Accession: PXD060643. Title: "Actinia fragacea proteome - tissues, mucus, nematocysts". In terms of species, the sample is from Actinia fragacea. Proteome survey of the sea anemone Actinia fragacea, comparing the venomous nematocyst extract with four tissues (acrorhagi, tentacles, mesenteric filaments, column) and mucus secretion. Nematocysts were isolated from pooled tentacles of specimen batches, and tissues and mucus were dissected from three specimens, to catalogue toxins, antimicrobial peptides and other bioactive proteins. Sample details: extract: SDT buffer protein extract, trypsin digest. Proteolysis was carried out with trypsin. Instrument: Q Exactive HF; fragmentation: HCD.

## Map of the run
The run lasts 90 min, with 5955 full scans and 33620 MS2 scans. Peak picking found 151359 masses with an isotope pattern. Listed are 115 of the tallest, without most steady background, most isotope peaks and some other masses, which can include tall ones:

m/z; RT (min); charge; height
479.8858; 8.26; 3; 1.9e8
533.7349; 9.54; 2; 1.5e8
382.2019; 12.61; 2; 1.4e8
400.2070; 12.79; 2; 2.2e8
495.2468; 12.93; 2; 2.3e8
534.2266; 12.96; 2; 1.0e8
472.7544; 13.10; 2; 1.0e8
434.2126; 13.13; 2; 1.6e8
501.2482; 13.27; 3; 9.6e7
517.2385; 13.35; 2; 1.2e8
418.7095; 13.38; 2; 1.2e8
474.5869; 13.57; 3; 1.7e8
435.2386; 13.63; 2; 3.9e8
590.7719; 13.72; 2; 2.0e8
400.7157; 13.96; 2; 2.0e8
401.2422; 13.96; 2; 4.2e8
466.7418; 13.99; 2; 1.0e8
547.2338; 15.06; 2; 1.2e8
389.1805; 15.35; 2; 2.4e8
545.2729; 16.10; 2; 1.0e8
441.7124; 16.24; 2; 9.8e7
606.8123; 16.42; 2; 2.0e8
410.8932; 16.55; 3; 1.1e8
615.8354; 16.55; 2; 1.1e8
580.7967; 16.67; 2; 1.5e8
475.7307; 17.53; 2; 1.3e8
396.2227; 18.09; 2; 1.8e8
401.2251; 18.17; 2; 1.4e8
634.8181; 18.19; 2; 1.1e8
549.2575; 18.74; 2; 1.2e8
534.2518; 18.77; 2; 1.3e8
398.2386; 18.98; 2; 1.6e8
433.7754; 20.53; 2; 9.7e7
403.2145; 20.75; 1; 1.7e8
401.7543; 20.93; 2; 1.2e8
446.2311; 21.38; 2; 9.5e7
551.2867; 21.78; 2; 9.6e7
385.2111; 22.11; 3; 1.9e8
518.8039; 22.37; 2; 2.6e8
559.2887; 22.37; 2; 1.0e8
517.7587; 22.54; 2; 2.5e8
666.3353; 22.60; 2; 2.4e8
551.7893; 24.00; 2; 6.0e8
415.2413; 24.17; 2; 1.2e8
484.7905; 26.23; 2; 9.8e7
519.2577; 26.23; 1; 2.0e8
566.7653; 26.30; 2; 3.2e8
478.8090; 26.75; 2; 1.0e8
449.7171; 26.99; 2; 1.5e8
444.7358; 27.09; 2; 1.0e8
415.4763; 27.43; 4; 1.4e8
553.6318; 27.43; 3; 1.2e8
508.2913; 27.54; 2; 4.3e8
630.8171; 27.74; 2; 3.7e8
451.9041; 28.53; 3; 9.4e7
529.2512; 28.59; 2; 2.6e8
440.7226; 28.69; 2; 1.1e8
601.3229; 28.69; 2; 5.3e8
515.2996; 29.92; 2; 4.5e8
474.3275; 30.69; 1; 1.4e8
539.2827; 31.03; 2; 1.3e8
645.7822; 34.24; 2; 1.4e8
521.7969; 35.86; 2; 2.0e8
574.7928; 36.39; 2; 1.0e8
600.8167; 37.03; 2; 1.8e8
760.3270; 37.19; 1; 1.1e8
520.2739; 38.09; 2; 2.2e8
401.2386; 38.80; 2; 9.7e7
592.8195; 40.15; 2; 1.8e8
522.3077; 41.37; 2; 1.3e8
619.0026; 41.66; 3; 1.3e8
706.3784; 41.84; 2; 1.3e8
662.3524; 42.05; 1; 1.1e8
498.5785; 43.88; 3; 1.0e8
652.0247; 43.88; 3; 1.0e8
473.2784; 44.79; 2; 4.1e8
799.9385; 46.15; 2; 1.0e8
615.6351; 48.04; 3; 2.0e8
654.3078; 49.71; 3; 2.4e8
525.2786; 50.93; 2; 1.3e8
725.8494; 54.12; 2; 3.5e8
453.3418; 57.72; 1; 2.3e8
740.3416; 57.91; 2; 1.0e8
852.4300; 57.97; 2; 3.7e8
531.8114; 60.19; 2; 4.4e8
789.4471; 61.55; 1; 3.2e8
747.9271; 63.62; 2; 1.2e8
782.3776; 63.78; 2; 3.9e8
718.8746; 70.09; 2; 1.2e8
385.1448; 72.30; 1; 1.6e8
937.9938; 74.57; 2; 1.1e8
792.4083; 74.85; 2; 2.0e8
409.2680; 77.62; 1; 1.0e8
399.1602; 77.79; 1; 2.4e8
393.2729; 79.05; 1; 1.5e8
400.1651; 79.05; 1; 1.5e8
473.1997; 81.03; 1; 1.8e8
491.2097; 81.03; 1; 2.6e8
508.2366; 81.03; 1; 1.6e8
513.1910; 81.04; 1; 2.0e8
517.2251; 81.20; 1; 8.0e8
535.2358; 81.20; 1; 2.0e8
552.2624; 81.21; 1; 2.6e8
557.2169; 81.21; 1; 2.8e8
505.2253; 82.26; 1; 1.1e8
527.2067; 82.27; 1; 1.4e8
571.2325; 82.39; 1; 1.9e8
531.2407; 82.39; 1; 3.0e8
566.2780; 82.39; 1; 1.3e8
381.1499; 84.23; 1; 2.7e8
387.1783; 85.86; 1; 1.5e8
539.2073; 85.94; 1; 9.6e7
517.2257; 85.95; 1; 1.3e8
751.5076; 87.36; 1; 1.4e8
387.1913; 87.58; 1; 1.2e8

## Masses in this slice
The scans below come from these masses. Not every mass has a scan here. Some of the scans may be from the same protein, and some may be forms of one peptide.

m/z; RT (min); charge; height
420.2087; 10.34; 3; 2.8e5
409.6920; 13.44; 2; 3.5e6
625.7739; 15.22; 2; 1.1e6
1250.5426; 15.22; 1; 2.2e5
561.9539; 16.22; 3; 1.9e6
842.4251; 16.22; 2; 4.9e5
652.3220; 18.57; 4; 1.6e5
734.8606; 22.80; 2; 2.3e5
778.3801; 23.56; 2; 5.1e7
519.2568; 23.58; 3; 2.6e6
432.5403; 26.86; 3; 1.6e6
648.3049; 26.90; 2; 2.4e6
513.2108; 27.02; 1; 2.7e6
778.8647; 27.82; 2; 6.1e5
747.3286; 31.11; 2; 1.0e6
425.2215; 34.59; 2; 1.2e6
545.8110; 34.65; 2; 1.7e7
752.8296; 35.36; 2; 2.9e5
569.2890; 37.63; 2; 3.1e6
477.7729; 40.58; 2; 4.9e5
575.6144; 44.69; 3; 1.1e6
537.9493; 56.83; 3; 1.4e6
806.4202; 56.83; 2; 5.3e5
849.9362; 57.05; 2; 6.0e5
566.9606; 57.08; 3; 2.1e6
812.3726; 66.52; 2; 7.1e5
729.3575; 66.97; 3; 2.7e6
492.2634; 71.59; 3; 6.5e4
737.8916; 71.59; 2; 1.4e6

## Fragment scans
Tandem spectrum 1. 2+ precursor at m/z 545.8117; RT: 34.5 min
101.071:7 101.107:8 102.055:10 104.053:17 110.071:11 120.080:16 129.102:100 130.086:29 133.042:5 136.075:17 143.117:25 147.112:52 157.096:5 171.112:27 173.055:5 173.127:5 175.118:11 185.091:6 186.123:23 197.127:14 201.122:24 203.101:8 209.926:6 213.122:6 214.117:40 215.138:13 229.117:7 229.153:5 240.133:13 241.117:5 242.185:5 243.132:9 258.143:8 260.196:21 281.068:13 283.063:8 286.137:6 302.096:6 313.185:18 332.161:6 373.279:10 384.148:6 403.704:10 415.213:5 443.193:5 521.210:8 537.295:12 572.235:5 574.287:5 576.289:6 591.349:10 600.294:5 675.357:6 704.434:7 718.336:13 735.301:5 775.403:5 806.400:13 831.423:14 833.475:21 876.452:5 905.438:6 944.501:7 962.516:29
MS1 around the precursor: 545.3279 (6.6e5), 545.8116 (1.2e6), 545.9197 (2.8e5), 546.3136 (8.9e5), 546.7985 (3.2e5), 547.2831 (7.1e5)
Shortlist: {"KEELSMLLK": "99%"}
Peak assignments: 101.11 (a1+) | 102.06 (Imm-E) | 104.05 (Imm-M) | 129.10 (y1-H2O+) | 130.09 (y1-NH3+) | 147.11 (y1+) | 240.13 (b2-H2O+) | 241.12 (b2-NH3+) | 242.19 (y2-H2O+) | 258.14 (b2+) | 260.20 (y2+) | 332.16 (internal LSM) | 373.28 (y3+) | 537.30 (p-NH3++) | 591.35 (y5+) | 704.43 (y6+) | 718.34 (b6+) | 831.42 (b7+) | 833.48 (y7+) | 944.50 (b8+) | 962.52 (y8+)

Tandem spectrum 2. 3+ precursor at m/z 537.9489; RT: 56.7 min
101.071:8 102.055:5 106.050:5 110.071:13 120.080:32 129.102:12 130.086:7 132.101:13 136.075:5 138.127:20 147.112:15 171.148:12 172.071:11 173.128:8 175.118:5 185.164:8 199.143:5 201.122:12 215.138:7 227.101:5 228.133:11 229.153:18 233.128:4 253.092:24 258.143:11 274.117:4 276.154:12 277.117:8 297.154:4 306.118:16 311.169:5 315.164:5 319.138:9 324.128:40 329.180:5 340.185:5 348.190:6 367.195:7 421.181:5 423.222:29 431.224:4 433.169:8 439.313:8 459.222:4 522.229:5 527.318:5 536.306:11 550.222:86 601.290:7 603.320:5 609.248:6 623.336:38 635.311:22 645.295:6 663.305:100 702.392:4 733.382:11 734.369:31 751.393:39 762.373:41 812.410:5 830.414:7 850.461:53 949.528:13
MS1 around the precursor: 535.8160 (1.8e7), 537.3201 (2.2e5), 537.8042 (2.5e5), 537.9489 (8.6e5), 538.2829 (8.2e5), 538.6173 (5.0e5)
Shortlist: {"HDAPEIVVQSLFEK": "99%"}
Peak assignments: 101.07 (Imm-Q) | 102.06 (Imm-E) | 110.07 (Imm-H) | 120.08 (Imm-F) | 129.10 (y1-H2O+) | 130.09 (y1-NH3+) | 147.11 (y1+) | 171.15 (internal VV-CO) | 173.13 (internal SL-CO) | 199.14 (internal VV) | 201.12 (internal SL) | 227.10 (internal PE) | 228.13 (internal VQ) | 253.09 (b2+) | 258.14 (y2-H2O+) | 276.15 (y2+) | 277.12 (internal FE) | 297.15 (internal VQS-H2O) | 306.12 (b3-H2O+) | 311.17 (internal QSL-H2O) | 315.16 (internal VQS) | 324.13 (b3+) | 329.18 (internal QSL) | 340.19 (internal PEI) | 348.19 (internal SLF) | 367.20 (y6-H2O++) | 421.18 (b4+) | 423.22 (y3+) | 431.22 (b8++) | 522.23 (a5+) | 536.31 (y4+) | 550.22 (b5+) | 623.34 (y5+) | 635.31 (a6+) | 645.30 (b6-H2O+) | 663.31 (b6+) | 733.38 (y6-H2O+) | 734.37 (y6-NH3+) | 751.39 (y6+) | 762.37 (b7+) | 850.46 (y7+) | 949.53 (y8+)

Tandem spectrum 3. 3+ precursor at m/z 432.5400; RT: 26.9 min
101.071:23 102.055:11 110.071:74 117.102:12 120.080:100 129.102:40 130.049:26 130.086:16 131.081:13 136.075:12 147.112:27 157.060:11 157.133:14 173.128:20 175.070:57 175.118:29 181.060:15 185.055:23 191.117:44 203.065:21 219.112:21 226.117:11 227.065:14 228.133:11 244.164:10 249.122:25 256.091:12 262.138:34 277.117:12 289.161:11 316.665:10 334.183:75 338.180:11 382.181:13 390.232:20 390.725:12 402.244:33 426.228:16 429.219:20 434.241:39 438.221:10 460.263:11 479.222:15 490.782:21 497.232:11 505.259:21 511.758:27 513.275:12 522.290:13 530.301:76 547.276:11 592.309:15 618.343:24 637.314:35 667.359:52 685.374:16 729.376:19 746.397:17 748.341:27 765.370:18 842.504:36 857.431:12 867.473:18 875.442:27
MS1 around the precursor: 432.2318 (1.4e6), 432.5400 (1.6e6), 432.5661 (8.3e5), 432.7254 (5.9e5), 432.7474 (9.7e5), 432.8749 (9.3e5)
Shortlist: {"DSAFEQLDKDK": "99%"}
Peak assignments: 101.07 (Imm-Q) | 102.06 (Imm-E) | 120.08 (Imm-F) | 129.10 (y1-H2O+) | 130.09 (y1-NH3+) | 147.11 (y1+) | 175.07 (a2+) | 185.06 (b2-H2O+) | 203.07 (b2+) | 256.09 (b3-H2O+) | 262.14 (y2+) | 390.23 (y3+) | 429.22 (y7-H2O++) | 438.22 (y7++) | 505.26 (y4+) | 511.76 (y8++) | 547.28 (y9++) | 618.34 (y5+) | 729.38 (y6-NH3+) | 746.40 (y6+) | 857.43 (y7-H2O+) | 875.44 (y7+)

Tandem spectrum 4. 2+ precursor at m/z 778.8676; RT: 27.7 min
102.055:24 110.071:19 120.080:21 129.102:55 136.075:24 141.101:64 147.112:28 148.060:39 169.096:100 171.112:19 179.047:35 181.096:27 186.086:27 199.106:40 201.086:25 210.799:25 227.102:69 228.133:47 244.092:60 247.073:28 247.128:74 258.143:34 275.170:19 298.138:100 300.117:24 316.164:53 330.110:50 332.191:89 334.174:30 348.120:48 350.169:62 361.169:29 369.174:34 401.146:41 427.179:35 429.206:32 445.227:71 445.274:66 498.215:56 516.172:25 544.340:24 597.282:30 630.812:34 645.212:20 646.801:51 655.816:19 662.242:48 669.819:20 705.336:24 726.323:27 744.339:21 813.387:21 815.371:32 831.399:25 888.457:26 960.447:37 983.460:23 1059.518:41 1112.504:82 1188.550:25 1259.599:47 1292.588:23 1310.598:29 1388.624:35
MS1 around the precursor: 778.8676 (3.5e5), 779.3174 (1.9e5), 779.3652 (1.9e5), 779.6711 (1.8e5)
Shortlist: {"APEAEVEKEEPTVE": "99%"}
Peak assignments: 102.06 (Imm-E) | 141.10 (a2+) | 148.06 (y1+) | 169.10 (b2+) | 171.11 (internal PT-CO) | 181.10 (internal PT-H2O) | 199.11 (internal PT) | 201.09 (internal EA) | 227.10 (internal PE) | 247.13 (y2+) | 258.14 (internal EK) | 298.14 (b3+) | 369.17 (b4+) | 427.18 (internal PEAE) | 445.23 (y4+) | 498.22 (b5+) | 597.28 (b6+) | 646.80 (b12-H2O++) | 655.82 (b12++) | 705.34 (b13++) | 726.32 (b7+) | 813.39 (y7-H2O+) | 831.40 (y7+) | 960.45 (y8+) | 983.46 (b9+) | 1059.52 (y9+) | 1112.50 (b10+) | 1188.55 (y10+) | 1259.60 (y11+) | 1292.59 (b12-H2O+) | 1310.60 (b12+) | 1388.62 (y12+)

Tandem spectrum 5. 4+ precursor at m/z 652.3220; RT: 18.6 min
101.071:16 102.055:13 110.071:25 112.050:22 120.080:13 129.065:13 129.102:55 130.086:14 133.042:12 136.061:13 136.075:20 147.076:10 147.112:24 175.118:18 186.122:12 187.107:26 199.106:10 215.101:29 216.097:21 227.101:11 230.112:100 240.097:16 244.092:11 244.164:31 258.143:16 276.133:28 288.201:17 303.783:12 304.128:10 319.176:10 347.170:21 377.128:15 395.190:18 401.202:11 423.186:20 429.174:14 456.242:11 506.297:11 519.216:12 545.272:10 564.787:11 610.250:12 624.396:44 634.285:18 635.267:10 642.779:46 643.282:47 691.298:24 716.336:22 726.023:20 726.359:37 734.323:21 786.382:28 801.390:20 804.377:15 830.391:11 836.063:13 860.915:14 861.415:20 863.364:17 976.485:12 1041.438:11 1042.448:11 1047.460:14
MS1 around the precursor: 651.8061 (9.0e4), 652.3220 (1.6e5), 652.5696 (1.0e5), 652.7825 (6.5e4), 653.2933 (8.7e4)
Shortlist: {"VDSQPEKTPEVHEEKAPEAEVEK selected as M+1": "80%", "another sequence or form": "20%"}
Peak assignments: 101.07 (Imm-Q) | 102.06 (Imm-E) | 110.07 (Imm-H) | 129.10 (y1-H2O+) | 130.09 (y1-NH3+) | 147.11 (y1+) | 187.11 (a2+) | 215.10 (b2+) | 258.14 (y2-H2O+) | 401.20 (y7++) | 726.02 (y19+++) | 726.36 (y19+++ isotope) | 801.39 (y7+) | 836.06 (y22+++) | 860.92 (y15++) | 861.42 (y15++ isotope)

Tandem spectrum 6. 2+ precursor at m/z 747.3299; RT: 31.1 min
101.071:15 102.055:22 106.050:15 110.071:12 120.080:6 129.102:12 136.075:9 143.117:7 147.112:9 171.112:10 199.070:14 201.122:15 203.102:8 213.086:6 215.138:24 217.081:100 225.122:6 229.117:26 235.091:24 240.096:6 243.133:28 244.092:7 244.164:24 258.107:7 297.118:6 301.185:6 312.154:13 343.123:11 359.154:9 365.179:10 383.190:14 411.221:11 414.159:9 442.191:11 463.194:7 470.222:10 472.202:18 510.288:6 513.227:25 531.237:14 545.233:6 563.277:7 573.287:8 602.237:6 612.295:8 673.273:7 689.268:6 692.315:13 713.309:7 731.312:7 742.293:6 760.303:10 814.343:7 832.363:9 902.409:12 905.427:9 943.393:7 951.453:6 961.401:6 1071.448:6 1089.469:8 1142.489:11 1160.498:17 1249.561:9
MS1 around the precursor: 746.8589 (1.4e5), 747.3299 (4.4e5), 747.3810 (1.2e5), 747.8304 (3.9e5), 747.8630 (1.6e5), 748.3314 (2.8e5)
Shortlist: {"ELSASN(deam)GATEQAVES": "95%"}
Peak assignments: 101.07 (Imm-Q) | 102.06 (a1+) | 106.05 (y1+) | 143.12 (internal AV-CO) | 171.11 (internal AV) | 201.12 (internal LS) | 215.14 (a2+) | 217.08 (y2-H2O+) | 225.12 (b2-H2O+) | 229.12 (internal VE) | 235.09 (y2+) | 240.10 (internal EQ-H2O) | 243.13 (b2+) | 244.09 (internal N(deam)GA) | 258.11 (internal EQ) | 312.15 (b3-H2O+) | 359.15 (internal TEQ) | 383.19 (b4-H2O+) | 470.22 (b5-H2O+) | 713.31 (b8-H2O+) | 731.31 (b8+) | 814.34 (b9-H2O+) | 832.36 (b9+) | 943.39 (b10-H2O+) | 961.40 (b10+) | 1071.45 (b11-H2O+) | 1089.47 (b11+) | 1142.49 (b12-H2O+) | 1160.50 (b12+)

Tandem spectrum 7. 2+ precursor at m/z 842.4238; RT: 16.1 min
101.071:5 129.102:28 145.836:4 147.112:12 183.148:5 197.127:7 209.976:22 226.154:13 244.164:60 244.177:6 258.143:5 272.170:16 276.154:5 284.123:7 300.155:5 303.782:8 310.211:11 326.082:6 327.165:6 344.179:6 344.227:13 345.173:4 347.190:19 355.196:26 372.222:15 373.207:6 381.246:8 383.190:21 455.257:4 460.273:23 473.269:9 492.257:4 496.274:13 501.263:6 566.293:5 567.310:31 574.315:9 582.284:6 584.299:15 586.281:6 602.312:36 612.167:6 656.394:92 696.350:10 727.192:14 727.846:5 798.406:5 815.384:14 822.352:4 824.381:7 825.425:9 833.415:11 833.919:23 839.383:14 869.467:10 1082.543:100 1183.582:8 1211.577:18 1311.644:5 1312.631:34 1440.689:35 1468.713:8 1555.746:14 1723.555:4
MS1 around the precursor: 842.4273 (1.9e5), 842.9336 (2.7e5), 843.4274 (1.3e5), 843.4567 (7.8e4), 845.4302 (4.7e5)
Shortlist: {"KSGVTEPAVNAEQEPK": "99%"}
Peak assignments: 101.07 (Imm-Q) | 129.10 (y1-H2O+) | 147.11 (y1+) | 226.15 (y2-H2O+) | 244.16 (y2+) | 258.14 (internal GVT) | 344.23 (a4+) | 345.17 (internal SGVT) | 355.20 (b4-NH3+) | 372.22 (b4+) | 373.21 (y3+) | 455.26 (b5-H2O+) | 473.27 (b5+) | 492.26 (b10++) | 501.26 (y4+) | 574.32 (a6+) | 582.28 (internal PAVNAE) | 584.30 (b6-H2O+) | 602.31 (b6+) | 815.38 (y7+) | 833.42 (p-H2O++) | 833.92 (p-NH3++) | 869.47 (b9+) | 1082.54 (y10+) | 1183.58 (b12+) | 1211.58 (y11+) | 1311.64 (b13+) | 1312.63 (y12+) | 1440.69 (b14+) | 1468.71 (y14+) | 1555.75 (y15+)

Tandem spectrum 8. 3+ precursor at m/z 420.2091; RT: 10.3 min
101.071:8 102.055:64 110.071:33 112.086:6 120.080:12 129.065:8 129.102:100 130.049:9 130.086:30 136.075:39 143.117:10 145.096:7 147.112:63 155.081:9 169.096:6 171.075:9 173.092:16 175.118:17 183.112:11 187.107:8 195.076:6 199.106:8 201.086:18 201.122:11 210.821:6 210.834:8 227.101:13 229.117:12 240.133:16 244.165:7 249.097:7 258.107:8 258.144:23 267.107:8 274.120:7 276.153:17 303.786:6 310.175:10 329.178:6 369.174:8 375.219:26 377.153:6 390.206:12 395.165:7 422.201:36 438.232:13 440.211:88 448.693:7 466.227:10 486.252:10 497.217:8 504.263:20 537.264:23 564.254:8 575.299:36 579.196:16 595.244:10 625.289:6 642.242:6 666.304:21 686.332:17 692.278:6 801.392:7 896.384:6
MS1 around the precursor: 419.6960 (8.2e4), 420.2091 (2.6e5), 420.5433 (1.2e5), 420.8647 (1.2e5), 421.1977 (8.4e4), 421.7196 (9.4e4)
Shortlist: {"EEKAPEAEVEK": "99%"}
Peak assignments: 102.06 (a1+) | 129.10 (y1-H2O+) | 130.09 (y1-NH3+) | 147.11 (y1+) | 169.10 (internal AP) | 173.09 (internal EA-CO) | 199.11 (internal PE-CO) | 201.09 (internal EA) | 201.12 (internal EV-CO) | 227.10 (internal PE) | 229.12 (internal EV) | 258.14 (y2-H2O+) | 276.15 (y2+) | 329.18 (internal EKA) | 369.17 (b3-H2O+) | 375.22 (y3+) | 440.21 (b4-H2O+) | 486.25 (y4-H2O+) | 504.26 (y4+) | 537.26 (b5-H2O+) | 575.30 (y5+) | 666.30 (b6-H2O+) | 686.33 (y6-H2O+) | 801.39 (y7+)

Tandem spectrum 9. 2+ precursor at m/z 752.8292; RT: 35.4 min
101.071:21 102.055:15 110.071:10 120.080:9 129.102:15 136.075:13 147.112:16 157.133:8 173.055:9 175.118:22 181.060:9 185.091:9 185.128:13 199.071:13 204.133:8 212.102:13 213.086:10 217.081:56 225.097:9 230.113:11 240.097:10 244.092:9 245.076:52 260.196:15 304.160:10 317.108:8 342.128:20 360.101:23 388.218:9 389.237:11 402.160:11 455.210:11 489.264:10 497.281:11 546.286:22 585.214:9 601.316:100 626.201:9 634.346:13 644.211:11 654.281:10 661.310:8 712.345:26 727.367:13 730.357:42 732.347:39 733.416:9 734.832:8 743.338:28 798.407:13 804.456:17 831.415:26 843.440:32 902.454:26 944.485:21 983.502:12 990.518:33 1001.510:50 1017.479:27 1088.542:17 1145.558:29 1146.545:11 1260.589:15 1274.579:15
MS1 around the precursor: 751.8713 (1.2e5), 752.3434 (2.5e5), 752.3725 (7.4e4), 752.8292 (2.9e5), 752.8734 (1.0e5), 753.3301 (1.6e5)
Shortlist: {"DEDGSGTIEPDELK": "99%"}
Peak assignments: 102.06 (Imm-E) | 129.10 (y1-H2O+) | 147.11 (y1+) | 173.06 (internal DG) | 185.09 (internal PD-CO) | 213.09 (internal PD) | 217.08 (a2+) | 245.08 (b2+) | 260.20 (y2+) | 317.11 (internal DGSG) | 342.13 (internal EPD) | 360.10 (b3+) | 389.24 (y3+) | 455.21 (internal IEPD) | 601.32 (y5+) | 644.21 (b7-H2O+) | 712.35 (y6-H2O+) | 730.36 (y6+) | 843.44 (y7+) | 944.49 (y8+) | 983.50 (y9-H2O+) | 1001.51 (y9+) | 1088.54 (y10+) | 1145.56 (y11+) | 1260.59 (y12+)

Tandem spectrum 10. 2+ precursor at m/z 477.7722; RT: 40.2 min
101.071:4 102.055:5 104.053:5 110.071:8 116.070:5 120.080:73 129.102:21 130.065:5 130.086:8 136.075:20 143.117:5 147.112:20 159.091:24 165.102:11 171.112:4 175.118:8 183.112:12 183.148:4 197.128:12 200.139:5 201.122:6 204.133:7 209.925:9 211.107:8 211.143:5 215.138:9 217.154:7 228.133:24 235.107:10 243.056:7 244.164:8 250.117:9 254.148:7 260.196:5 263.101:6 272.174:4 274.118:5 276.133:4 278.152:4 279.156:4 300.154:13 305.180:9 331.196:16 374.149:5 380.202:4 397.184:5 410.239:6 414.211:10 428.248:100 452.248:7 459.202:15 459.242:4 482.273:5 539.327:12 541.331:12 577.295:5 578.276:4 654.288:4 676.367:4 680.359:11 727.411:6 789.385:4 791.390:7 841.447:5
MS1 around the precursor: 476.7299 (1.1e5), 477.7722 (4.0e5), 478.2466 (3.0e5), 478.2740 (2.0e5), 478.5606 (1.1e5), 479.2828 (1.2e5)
Shortlist: {"LNWLPPSK": "99%"}
Peak assignments: 129.10 (y1-H2O+) | 130.09 (y1-NH3+) | 147.11 (y1+) | 159.09 (Imm-W) | 200.14 (a2+) | 211.11 (b2-NH3+) | 228.13 (b2+) | 331.20 (y3+) | 397.18 (b3-NH3+) | 410.24 (y4-H2O+) | 414.21 (b3+) | 428.25 (y4+) | 541.33 (y5+) | 727.41 (y6+) | 841.45 (y7+)

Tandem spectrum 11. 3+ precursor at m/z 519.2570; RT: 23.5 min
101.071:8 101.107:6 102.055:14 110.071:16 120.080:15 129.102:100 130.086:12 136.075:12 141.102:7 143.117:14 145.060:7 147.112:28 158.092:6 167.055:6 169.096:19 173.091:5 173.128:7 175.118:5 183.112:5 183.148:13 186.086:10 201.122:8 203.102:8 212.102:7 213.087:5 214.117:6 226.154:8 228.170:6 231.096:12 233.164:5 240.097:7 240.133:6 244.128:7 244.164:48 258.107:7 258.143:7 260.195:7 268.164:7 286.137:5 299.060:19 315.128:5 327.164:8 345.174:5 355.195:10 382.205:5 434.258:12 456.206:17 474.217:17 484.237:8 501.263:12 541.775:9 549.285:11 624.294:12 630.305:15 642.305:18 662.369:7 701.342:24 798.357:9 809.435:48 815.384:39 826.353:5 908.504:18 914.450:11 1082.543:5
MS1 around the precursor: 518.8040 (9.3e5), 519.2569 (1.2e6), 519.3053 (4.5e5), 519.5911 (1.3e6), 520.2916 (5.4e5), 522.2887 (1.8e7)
Compared with scan 7, this peptide measures about 128.08 Da lighter. Recurring here: that scan's y1+, y2+, y4+, y7+ and y10+. Shifted by that mass: scan 7's b6+ to 474.22 (b5+ here).
Shortlist: {"SGVTEPAVNAEQEPK": "99%"}
Peak assignments: 101.07 (Imm-Q) | 101.11 (Imm-K) | 102.06 (Imm-E) | 129.10 (y1-H2O+) | 130.09 (y1-NH3+) | 145.06 (b2+) | 147.11 (y1+) | 226.15 (y2-H2O+) | 240.13 (internal GVT-H2O) | 244.13 (b3+) | 244.16 (y2+) | 258.14 (internal GVT) | 268.16 (internal PAV) | 315.13 (internal NAE) | 327.16 (b4-H2O+) | 345.17 (b4+) | 355.20 (y3-H2O+) | 382.21 (internal PAVN) | 456.21 (b5-H2O+) | 474.22 (b5+) | 484.24 (y4-NH3+) | 501.26 (y4+) | 541.78 (y10++) | 624.29 (b7-H2O+) | 630.31 (y5+) | 642.31 (b7+) | 701.34 (y6+) | 798.36 (y7-NH3+) | 815.38 (y7+) | 914.45 (y8+) | 1082.54 (y10+)
Likely co-fragmented peptide: KVFIDSSIK, charge 2, m/z 518.80; its peaks: 228.17 (b2+) | 260.20 (y2+) | 434.26 (y4+) | 549.29 (y5+) | 662.37 (y6+) | 809.44 (y7+) | 908.50 (y8+)

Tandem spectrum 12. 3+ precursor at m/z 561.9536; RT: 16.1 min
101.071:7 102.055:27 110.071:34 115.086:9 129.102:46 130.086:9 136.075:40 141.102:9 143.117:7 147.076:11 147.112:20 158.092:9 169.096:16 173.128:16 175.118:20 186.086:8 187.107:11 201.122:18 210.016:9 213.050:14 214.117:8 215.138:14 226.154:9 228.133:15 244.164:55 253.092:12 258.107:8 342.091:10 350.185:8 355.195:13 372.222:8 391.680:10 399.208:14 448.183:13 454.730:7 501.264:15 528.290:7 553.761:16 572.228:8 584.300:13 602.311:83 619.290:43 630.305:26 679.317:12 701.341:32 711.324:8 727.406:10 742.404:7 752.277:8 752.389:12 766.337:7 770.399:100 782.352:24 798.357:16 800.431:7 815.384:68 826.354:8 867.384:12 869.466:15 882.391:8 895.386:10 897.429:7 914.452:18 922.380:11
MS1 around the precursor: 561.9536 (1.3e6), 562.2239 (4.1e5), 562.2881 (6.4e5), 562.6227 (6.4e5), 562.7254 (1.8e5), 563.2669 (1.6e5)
The same neutral mass as scan 7, in a different charge state and at about the same time. Recurring here: scan 7's b4+, b6+, b9+, y1+, y2+, y4+ and y7+.
Shortlist: {"KSGVTEPAVNAEQEPK": "99%"}
Peak assignments: 101.07 (Imm-Q) | 102.06 (Imm-E) | 129.10 (y1-H2O+) | 130.09 (y1-NH3+) | 141.10 (internal PA-CO) | 147.11 (y1+) | 158.09 (internal NA-CO) | 169.10 (internal PA) | 173.13 (internal VT-CO) | 186.09 (internal NA) | 187.11 (y3++) | 201.12 (internal VT) | 214.12 (internal VN) | 226.15 (y2-H2O+) | 228.13 (b5-H2O++) | 244.16 (y2+) | 258.11 (internal EQ) | 350.19 (b7++) | 355.20 (b4-NH3+) | 372.22 (b4+) | 501.26 (y4+) | 584.30 (b6-H2O+) | 602.31 (b6+) | 630.31 (y5+) | 701.34 (y6+) | 742.40 (a8+) | 752.39 (b8-H2O+) | 770.40 (b8+) | 798.36 (y7-NH3+) | 815.38 (y7+) | 869.47 (b9+) | 897.43 (y8-NH3+) | 914.45 (y8+)

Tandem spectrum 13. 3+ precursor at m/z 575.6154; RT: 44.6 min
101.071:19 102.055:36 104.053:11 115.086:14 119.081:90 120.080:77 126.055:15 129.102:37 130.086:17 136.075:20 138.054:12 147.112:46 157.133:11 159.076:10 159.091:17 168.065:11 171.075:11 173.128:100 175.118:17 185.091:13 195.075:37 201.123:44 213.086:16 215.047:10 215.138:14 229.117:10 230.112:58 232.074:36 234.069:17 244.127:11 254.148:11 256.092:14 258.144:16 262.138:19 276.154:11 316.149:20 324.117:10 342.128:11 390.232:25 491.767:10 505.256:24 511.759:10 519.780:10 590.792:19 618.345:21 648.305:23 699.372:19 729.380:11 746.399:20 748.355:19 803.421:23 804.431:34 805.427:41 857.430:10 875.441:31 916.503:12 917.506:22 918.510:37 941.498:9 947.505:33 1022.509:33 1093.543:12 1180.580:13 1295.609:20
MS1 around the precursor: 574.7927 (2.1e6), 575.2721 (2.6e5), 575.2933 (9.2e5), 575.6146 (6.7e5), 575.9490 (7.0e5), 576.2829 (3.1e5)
Against scan 3, this peptide measures about 429.23 Da heavier. Shared peaks include scan 3's y1+, y2+, y3+, y4+, y5+, y6+, y7+ and y8++.
Shortlist: {"TQSLDSAFEQLDKDK": "99%"}
Peak assignments: 101.07 (Imm-Q) | 102.06 (Imm-E) | 120.08 (Imm-F) | 129.10 (y1-H2O+) | 130.09 (y1-NH3+) | 147.11 (y1+) | 213.09 (b2-NH3+) | 230.11 (b2+) | 244.13 (y2-H2O+) | 262.14 (y2+) | 316.15 (internal SLD) | 390.23 (y3+) | 505.26 (y4+) | 511.76 (y8++) | 590.79 (y10++) | 618.35 (y5+) | 648.31 (y11++) | 729.38 (y6-NH3+) | 746.40 (y6+) | 857.43 (y7-H2O+) | 875.44 (y7+) | 1022.51 (y8+) | 1093.54 (y9+) | 1180.58 (y10+) | 1295.61 (y11+)

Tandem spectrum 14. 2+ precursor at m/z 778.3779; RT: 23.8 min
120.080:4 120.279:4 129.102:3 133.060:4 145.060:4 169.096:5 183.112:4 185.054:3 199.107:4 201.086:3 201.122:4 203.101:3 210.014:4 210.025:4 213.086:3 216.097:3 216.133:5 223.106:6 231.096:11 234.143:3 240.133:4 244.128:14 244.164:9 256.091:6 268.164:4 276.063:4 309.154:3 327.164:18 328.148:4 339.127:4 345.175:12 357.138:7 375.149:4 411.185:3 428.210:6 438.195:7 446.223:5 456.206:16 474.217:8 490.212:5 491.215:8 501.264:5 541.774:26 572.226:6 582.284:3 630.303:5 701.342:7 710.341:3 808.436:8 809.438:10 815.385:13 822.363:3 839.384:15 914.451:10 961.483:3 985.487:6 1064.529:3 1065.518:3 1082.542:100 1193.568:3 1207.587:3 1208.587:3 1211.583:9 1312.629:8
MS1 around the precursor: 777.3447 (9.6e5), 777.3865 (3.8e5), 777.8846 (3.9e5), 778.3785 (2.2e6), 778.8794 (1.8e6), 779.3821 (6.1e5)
The same neutral mass as scan 11, in a different charge state and at about the same time. Recurring here: that scan's y2+, y4+, y5+, y6+, y7+, y8+, y10+ and y10++.
Shortlist: {"SGVTEPAVNAEQEPK": "99%"}
Peak assignments: 129.10 (y1-H2O+) | 145.06 (b2+) | 169.10 (internal PA) | 183.11 (internal VT-H2O) | 201.09 (internal AE) | 201.12 (internal VT) | 203.10 (internal TE-CO) | 213.09 (internal TE-H2O) | 216.13 (a3+) | 231.10 (internal TE) | 244.13 (b3+) | 244.16 (y2+) | 268.16 (internal PAV) | 327.16 (b4-H2O+) | 328.15 (internal TEP) | 345.18 (b4+) | 446.22 (a5+) | 456.21 (b5-H2O+) | 474.22 (b5+) | 501.26 (y4+) | 541.77 (y10++) | 582.28 (internal PAVNAE) | 630.30 (y5+) | 701.34 (y6+) | 815.39 (y7+) | 914.45 (y8+) | 985.49 (y9+) | 1064.53 (y10-H2O+) | 1065.52 (y10-NH3+) | 1082.54 (y10+) | 1193.57 (y11-H2O+) | 1211.58 (y11+) | 1312.63 (y12+)

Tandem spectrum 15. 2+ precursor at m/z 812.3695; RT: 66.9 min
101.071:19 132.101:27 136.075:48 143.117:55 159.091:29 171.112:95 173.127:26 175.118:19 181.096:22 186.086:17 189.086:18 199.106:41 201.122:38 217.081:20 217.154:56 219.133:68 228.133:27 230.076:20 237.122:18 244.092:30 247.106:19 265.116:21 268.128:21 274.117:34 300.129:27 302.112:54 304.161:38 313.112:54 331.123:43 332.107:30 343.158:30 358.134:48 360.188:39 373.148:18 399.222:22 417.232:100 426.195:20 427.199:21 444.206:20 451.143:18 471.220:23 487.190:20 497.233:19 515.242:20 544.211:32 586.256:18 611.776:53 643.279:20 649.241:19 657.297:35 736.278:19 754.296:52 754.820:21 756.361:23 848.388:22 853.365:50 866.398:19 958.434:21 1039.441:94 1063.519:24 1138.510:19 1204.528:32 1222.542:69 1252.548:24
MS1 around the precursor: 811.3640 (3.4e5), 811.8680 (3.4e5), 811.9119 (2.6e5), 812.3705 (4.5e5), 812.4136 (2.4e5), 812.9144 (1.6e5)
Shortlist: no confident match

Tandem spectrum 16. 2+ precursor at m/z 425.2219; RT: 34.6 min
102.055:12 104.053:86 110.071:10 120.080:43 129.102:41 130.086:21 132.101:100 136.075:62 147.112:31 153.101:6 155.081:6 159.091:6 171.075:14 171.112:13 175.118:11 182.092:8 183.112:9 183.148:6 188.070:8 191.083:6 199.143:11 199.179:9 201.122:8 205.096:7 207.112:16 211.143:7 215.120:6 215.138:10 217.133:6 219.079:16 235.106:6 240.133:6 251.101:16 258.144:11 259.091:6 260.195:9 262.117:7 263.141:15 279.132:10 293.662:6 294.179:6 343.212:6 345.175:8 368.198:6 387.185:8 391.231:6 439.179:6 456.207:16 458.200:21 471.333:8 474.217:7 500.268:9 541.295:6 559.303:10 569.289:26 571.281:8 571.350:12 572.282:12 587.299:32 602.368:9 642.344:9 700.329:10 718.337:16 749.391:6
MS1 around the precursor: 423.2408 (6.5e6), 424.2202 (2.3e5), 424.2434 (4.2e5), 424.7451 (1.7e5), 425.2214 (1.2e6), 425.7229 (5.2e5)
Against scan 1, this peptide measures about 241.18 Da lighter. The peaks in common include that scan's b2+ and b6+. Moved by the same mass: scan 1's y3+ to 132.10 (y1+ here).
Shortlist: {"KEELSML": "95%"}
Peak assignments: 102.06 (Imm-E) | 104.05 (Imm-M) | 132.10 (y1+) | 240.13 (b2-H2O+) | 258.14 (b2+) | 263.14 (y2+) | 387.19 (b3+) | 500.27 (b4+) | 559.30 (a5+) | 569.29 (b5-H2O+) | 587.30 (b5+) | 700.33 (b6-H2O+) | 718.34 (b6+)

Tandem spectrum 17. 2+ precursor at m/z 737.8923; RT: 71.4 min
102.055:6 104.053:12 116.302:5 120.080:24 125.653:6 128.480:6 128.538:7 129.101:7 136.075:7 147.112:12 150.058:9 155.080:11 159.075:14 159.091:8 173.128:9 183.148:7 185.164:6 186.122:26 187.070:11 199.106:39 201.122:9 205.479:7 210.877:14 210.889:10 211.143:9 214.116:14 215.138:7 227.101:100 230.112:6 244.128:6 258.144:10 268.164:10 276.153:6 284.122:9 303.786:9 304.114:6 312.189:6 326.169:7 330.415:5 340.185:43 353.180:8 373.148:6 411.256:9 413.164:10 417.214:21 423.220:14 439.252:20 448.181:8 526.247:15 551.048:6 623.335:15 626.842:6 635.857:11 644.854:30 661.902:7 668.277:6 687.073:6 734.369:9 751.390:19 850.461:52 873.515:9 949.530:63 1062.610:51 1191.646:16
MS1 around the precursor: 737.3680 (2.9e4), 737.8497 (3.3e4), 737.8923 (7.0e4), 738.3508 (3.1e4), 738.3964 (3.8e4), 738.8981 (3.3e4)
Compared with scan 2, this peptide measures about 137.05 Da lighter. The peaks in common include that scan's y1+, y2+, y3+, y5+, y6+, y7+ and y8+. Moved by the same mass: scan 2's b3+ to 187.07 (b2+ here), b4+ to 284.12 (b3+ here), b5+ to 413.16 (b4+ here), b6+ to 526.25 (b5+ here).
Shortlist: {"DAPEIVVQSLFEK": "99%"}
Peak assignments: 102.06 (Imm-E) | 120.08 (Imm-F) | 129.10 (y1-H2O+) | 147.11 (y1+) | 159.08 (a2+) | 173.13 (internal SL-CO) | 187.07 (b2+) | 199.11 (internal PE-CO) | 201.12 (internal SL) | 227.10 (internal PE) | 258.14 (y2-H2O+) | 276.15 (y2+) | 284.12 (b3+) | 340.19 (internal PEI) | 413.16 (b4+) | 423.22 (y3+) | 439.25 (internal PEIV) | 526.25 (b5+) | 623.34 (y5+) | 635.86 (y11-H2O++) | 644.85 (y11++) | 734.37 (y6-NH3+) | 751.39 (y6+) | 850.46 (y7+) | 949.53 (y8+) | 1062.61 (y9+) | 1191.65 (y10+)

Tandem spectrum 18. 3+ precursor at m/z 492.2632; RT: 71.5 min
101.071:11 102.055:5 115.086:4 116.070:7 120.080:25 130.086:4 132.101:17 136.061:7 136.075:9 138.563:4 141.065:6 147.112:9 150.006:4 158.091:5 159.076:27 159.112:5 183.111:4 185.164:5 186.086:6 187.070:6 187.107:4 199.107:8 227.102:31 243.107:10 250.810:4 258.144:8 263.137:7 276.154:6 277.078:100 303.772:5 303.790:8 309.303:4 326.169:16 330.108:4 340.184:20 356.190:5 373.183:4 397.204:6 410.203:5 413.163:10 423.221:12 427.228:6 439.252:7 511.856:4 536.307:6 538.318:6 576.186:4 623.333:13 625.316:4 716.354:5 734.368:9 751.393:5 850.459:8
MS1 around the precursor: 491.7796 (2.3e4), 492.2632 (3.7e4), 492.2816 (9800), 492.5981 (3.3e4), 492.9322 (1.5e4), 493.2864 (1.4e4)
The same neutral mass as scan 17, in a different charge state and at about the same time. Shared peaks include scan 17's b2+, b4+, y1+, y2+, y3+, y5+, y6+ and y7+.
Shortlist: {"DAPEIVVQSLFEK": "99%"}
Peak assignments: 101.07 (Imm-Q) | 102.06 (Imm-E) | 120.08 (Imm-F) | 130.09 (y1-NH3+) | 147.11 (y1+) | 159.08 (a2+) | 187.07 (b2+) | 258.14 (y2-H2O+) | 276.15 (y2+) | 340.18 (internal PEI) | 413.16 (b4+) | 423.22 (y3+) | 439.25 (internal PEIV) | 536.31 (y4+) | 538.32 (internal PEIVV) | 623.33 (y5+) | 625.32 (b6+) | 734.37 (y6-NH3+) | 751.39 (y6+) | 850.46 (y7+)

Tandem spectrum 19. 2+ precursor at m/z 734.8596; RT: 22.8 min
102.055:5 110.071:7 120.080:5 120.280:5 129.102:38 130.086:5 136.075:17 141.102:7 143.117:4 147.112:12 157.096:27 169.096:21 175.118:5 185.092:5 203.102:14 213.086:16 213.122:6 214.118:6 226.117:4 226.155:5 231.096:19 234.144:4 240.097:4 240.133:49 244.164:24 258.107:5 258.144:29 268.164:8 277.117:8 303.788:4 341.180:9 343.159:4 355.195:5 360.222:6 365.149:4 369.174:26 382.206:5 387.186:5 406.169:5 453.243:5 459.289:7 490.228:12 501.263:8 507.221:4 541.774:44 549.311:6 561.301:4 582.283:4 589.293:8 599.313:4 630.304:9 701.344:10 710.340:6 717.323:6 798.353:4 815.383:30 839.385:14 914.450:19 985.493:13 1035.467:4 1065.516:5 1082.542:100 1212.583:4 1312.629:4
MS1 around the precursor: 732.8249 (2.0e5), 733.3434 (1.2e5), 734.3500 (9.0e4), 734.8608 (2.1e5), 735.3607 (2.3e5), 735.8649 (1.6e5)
Against scan 14, this peptide measures about 87.04 Da lighter. Shared peaks include that scan's y5+, y6+, y7+, y8+, y9+, y10+, y10++ and y12+. Shifted by that mass: that scan's b3+ to 157.10 (b2+ here), b4+ to 258.14 (b3+ here), b5+ to 387.19 (b4+ here).
Shortlist: {"GVTEPAVNAEQEPK": "90%"}
Peak assignments: 102.06 (Imm-E) | 129.10 (a2+) | 130.09 (y1-NH3+) | 141.10 (internal PA-CO) | 147.11 (y1+) | 157.10 (b2+) | 169.10 (internal PA) | 203.10 (internal TE-CO) | 213.09 (internal TE-H2O) | 214.12 (internal VN) | 226.16 (y2-H2O+) | 231.10 (internal TE) | 240.10 (internal EQ-H2O) | 240.13 (b3-H2O+) | 244.16 (y2+) | 258.11 (internal EQ) | 258.14 (b3+) | 268.16 (internal PAV) | 355.20 (y3-H2O+) | 369.17 (b4-H2O+) | 382.21 (internal PAVN) | 387.19 (b4+) | 453.24 (internal PAVNA) | 501.26 (y4+) | 541.77 (y10++) | 582.28 (internal PAVNAE) | 630.30 (y5+) | 701.34 (y6+) | 798.35 (y7-NH3+) | 815.38 (y7+) | 914.45 (y8+) | 985.49 (y9+) | 1065.52 (y10-NH3+) | 1082.54 (y10+) | 1312.63 (y12+)

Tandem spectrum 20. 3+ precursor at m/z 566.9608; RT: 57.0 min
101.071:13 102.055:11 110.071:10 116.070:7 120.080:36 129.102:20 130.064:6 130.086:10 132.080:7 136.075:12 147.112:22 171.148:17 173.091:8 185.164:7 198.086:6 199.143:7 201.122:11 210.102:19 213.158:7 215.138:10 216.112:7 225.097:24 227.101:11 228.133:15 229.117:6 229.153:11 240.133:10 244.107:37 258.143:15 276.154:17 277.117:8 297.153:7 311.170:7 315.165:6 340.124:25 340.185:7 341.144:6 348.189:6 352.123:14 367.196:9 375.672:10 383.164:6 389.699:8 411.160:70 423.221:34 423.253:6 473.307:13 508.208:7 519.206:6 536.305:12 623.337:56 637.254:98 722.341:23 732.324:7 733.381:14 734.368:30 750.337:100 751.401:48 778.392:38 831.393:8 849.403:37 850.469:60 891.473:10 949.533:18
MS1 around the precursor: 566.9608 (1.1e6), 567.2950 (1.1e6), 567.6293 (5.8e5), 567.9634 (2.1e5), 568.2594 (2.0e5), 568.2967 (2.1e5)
Relative to scan 2, this peptide measures about 87.04 Da heavier. Shared peaks include scan 2's y1+, y2+, y3+, y4+, y5+, y6+, y7+ and y8+. Moved by the same mass: scan 2's b2+ to 340.12 (b3+ here), b3+ to 411.16 (b4+ here), b4+ to 508.21 (b5+ here), b5+ to 637.25 (b6+ here), b6+ to 750.34 (b7+ here).
Shortlist: {"SHDAPEIVVQSLFEK": "99%"}
Peak assignments: 101.07 (Imm-Q) | 102.06 (Imm-E) | 110.07 (Imm-H) | 120.08 (Imm-F) | 129.10 (y1-H2O+) | 130.09 (y1-NH3+) | 147.11 (y1+) | 171.15 (internal VV-CO) | 185.16 (internal IV-CO) | 199.14 (internal VV) | 201.12 (internal SL) | 213.16 (internal IV) | 225.10 (b2+) | 227.10 (internal PE) | 228.13 (internal VQ) | 258.14 (y2-H2O+) | 276.15 (y2+) | 277.12 (internal FE) | 297.15 (internal VQS-H2O) | 315.17 (internal VQS) | 340.12 (b3+) | 340.19 (internal PEI) | 348.19 (internal SLF) | 367.20 (y6-H2O++) | 375.67 (b7++) | 383.16 (a4+) | 411.16 (b4+) | 423.22 (y3+) | 508.21 (b5+) | 536.31 (y4+) | 623.34 (y5+) | 637.25 (b6+) | 722.34 (a7+) | 732.32 (b7-H2O+) | 733.38 (y6-H2O+) | 734.37 (y6-NH3+) | 750.34 (b7+) | 751.40 (y6+) | 831.39 (b8-H2O+) | 849.40 (b8+) | 850.47 (y7+) | 949.53 (y8+)

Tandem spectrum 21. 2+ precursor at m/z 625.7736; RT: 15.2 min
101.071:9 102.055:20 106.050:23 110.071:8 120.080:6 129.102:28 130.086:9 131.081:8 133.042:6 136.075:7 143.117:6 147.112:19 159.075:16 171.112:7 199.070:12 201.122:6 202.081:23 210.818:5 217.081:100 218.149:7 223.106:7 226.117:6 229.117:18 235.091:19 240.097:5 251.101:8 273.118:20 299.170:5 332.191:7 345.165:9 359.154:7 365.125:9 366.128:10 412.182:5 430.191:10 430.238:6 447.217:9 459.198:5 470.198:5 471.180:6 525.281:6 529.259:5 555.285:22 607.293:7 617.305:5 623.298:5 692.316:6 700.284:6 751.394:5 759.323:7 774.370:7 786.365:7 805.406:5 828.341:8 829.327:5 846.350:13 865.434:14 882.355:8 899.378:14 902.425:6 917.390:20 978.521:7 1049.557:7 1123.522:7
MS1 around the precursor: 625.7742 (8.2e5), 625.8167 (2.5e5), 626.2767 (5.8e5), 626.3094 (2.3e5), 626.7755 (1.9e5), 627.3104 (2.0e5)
Against scan 6, the neutral mass is about 243.11 Da lighter. Recurring here: that scan's y1+ and y2+. Shifted by that mass: that scan's b11+ to 846.35 (b9+ here), b12+ to 917.39 (b10+ here).
Shortlist: {"SASNGATEQAVES": "90%"}
Peak assignments: 101.07 (Imm-Q) | 102.06 (Imm-E) | 106.05 (y1+) | 131.08 (a2+) | 159.08 (b2+) | 217.08 (y2-H2O+) | 235.09 (y2+) | 273.12 (internal ASN) | 299.17 (internal QAV) | 359.15 (internal TEQ) | 430.19 (internal ATEQ) | 470.20 (b6-H2O+) | 471.18 (b6-NH3+) | 700.28 (b8-H2O+) | 828.34 (b9-H2O+) | 829.33 (b9-NH3+) | 846.35 (b9+) | 899.38 (b10-H2O+) | 917.39 (b10+)

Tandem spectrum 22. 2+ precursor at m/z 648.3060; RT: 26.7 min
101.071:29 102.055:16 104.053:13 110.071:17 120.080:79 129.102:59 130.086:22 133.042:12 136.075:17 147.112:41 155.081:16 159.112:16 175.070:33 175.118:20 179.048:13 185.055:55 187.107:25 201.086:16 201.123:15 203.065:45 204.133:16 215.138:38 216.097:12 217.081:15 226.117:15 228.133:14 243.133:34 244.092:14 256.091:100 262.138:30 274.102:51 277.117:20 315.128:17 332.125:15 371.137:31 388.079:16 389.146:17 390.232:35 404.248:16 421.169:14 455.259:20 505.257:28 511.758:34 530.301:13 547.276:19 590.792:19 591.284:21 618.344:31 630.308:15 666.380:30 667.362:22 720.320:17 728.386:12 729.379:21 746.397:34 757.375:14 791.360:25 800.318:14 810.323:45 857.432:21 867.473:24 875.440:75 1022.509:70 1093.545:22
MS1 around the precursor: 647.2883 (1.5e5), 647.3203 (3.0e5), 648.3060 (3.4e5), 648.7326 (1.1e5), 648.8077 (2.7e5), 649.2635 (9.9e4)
Same neutral mass as scan 3, at another charge and at about the same time. Recurring here: that scan's y2+, y3+, y4+, y5+, y6+, y7+, y8++ and y9++.
Shortlist: {"DSAFEQLDKDK": "99%"}
Peak assignments: 101.07 (Imm-Q) | 102.06 (Imm-E) | 120.08 (Imm-F) | 129.10 (y1-H2O+) | 130.09 (y1-NH3+) | 147.11 (y1+) | 175.07 (a2+) | 185.06 (b2-H2O+) | 203.07 (b2+) | 256.09 (b3-H2O+) | 262.14 (y2+) | 274.10 (b3+) | 277.12 (internal FE) | 390.23 (y3+) | 421.17 (b4+) | 505.26 (y4+) | 511.76 (y8++) | 547.28 (y9++) | 590.79 (y10++) | 618.34 (y5+) | 728.39 (y6-H2O+) | 729.38 (y6-NH3+) | 746.40 (y6+) | 857.43 (y7-H2O+) | 875.44 (y7+) | 1022.51 (y8+) | 1093.55 (y9+)

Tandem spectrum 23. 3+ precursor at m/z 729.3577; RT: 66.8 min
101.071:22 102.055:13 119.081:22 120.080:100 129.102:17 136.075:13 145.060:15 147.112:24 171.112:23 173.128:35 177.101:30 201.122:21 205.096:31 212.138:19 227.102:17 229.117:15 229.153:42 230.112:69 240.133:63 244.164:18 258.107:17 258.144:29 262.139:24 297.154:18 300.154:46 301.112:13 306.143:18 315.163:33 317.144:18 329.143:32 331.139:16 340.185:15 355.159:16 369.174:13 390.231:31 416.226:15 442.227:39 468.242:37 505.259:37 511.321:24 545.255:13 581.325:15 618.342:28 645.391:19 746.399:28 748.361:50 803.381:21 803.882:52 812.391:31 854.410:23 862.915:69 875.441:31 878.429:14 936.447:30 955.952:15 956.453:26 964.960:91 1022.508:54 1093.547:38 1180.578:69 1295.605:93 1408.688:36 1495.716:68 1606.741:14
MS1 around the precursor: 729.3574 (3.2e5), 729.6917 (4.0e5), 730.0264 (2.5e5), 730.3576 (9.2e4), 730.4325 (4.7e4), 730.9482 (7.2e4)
Compared with scan 13, this peptide measures about 461.23 Da heavier. Shared peaks include that scan's y4+, y5+, y6+, y7+, y8+, y9+, y10+ and y11+.
Shortlist: {"GSIGFTQSLDSAFEQLDKDK": "99%"}
Peak assignments: 101.07 (Imm-Q) | 102.06 (Imm-E) | 120.08 (Imm-F) | 129.10 (y1-H2O+) | 145.06 (b2+) | 147.11 (y1+) | 171.11 (internal IG) | 173.13 (internal SI-CO) | 177.10 (internal GF-CO) | 201.12 (internal SI) | 205.10 (internal GF) | 229.12 (internal LD) | 230.11 (internal TQ) | 240.13 (b3-H2O+) | 258.11 (internal EQ) | 258.14 (b3+) | 262.14 (y2+) | 297.15 (b4-H2O+) | 306.14 (internal GFT) | 315.16 (b4+) | 317.14 (internal TQS) | 390.23 (y3+) | 505.26 (y4+) | 618.34 (y5+) | 746.40 (y6+) | 748.36 (y13++) | 803.38 (y14-H2O++) | 803.88 (y14-NH3++) | 812.39 (y14++) | 854.41 (y15-NH3++) | 862.92 (y15++) | 875.44 (y7+) | 936.45 (y16++) | 955.95 (y17-H2O++) | 956.45 (y17-NH3++) | 964.96 (y17++) | 1022.51 (y8+) | 1093.55 (y9+) | 1180.58 (y10+) | 1295.61 (y11+) | 1408.69 (y12+) | 1495.72 (y13+) | 1606.74 (y14-NH3+)

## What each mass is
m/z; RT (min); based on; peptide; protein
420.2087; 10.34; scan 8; EEKAPEAEVEK; Neurofilament heavy polypeptide-like (A0A6P8HI19)
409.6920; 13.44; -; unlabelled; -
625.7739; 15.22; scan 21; SASNGATEQAVES; Neurofilament heavy polypeptide-like (A0A6P8HI19)
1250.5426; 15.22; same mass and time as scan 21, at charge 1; SASNGATEQAVES; Neurofilament heavy polypeptide-like (A0A6P8HI19)
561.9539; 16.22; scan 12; KSGVTEPAVNAEQEPK; Neurofilament heavy polypeptide-like (A0A6P8HI19)
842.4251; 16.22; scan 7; KSGVTEPAVNAEQEPK; Neurofilament heavy polypeptide-like (A0A6P8HI19)
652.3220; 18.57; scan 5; VDSQPEKTPEVHEEKAPEAEVEK selected as M+1 (uncertain); Neurofilament heavy polypeptide-like (A0A6P8HI19), if the peptide is right
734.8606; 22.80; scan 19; GVTEPAVNAEQEPK; Neurofilament heavy polypeptide-like (A0A6P8HI19)
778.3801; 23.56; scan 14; SGVTEPAVNAEQEPK; Neurofilament heavy polypeptide-like (A0A6P8HI19)
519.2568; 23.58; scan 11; SGVTEPAVNAEQEPK; Neurofilament heavy polypeptide-like (A0A6P8HI19)
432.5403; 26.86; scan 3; DSAFEQLDKDK; Calcium-binding protein LPS1-alpha-like (A0A6P8IDD9)
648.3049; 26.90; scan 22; DSAFEQLDKDK; Calcium-binding protein LPS1-alpha-like (A0A6P8IDD9)
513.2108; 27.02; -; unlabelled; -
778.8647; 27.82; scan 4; APEAEVEKEEPTVE; Neurofilament heavy polypeptide-like (A0A6P8HI19)
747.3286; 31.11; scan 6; ELSASN(deam)GATEQAVES; Neurofilament heavy polypeptide-like (A0A6P8HI19)
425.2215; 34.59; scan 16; KEELSML; Calcium-binding protein LPS1-alpha-like (A0A6P8IDD9)
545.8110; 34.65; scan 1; KEELSMLLK; Calcium-binding protein LPS1-alpha-like (A0A6P8IDD9)
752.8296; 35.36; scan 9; DEDGSGTIEPDELK; Calcium-binding protein LPS1-alpha-like (A0A6P8IDD9)
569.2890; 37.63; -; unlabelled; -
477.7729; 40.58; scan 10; LNWLPPSK; Calcium-binding protein LPS1-alpha-like (A0A6P8IDD9)
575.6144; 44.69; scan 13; TQSLDSAFEQLDKDK; Calcium-binding protein LPS1-alpha-like (A0A6P8IDD9)
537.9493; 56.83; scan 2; HDAPEIVVQSLFEK; Calcium-binding protein LPS1-alpha-like (A0A6P8IDD9)
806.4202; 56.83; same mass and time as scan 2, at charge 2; HDAPEIVVQSLFEK; Calcium-binding protein LPS1-alpha-like (A0A6P8IDD9)
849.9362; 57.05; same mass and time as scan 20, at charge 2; SHDAPEIVVQSLFEK; Calcium-binding protein LPS1-alpha-like (A0A6P8IDD9)
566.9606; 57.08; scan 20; SHDAPEIVVQSLFEK; Calcium-binding protein LPS1-alpha-like (A0A6P8IDD9)
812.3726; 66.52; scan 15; unlabelled; -
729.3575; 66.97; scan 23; GSIGFTQSLDSAFEQLDKDK; Calcium-binding protein LPS1-alpha-like (A0A6P8IDD9)
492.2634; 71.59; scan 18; DAPEIVVQSLFEK; Calcium-binding protein LPS1-alpha-like (A0A6P8IDD9)
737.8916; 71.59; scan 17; DAPEIVVQSLFEK; Calcium-binding protein LPS1-alpha-like (A0A6P8IDD9)

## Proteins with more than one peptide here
- Scans 1, 2, 3, 9, 10, 13, 16, 17, 18, 20, 22 and 23: 10 peptides of Calcium-binding protein LPS1-alpha-like (LOC116299632, A0A6P8IDD9, Actinia tenebrosa). These scans cover residues 9-23, 34-42, 122-141, 154-161 and 396-409 of its 453 residues.
- Scans 4, 6, 7, 8, 11, 12, 14, 19 and 21: 7 peptides of Neurofilament heavy polypeptide-like (LOC116292347, A0A6P8HI19, Actinia tenebrosa). These scans cover residues 26-42, 91-106 and 125-139 of its 139 residues. Scan 5 may belong here too.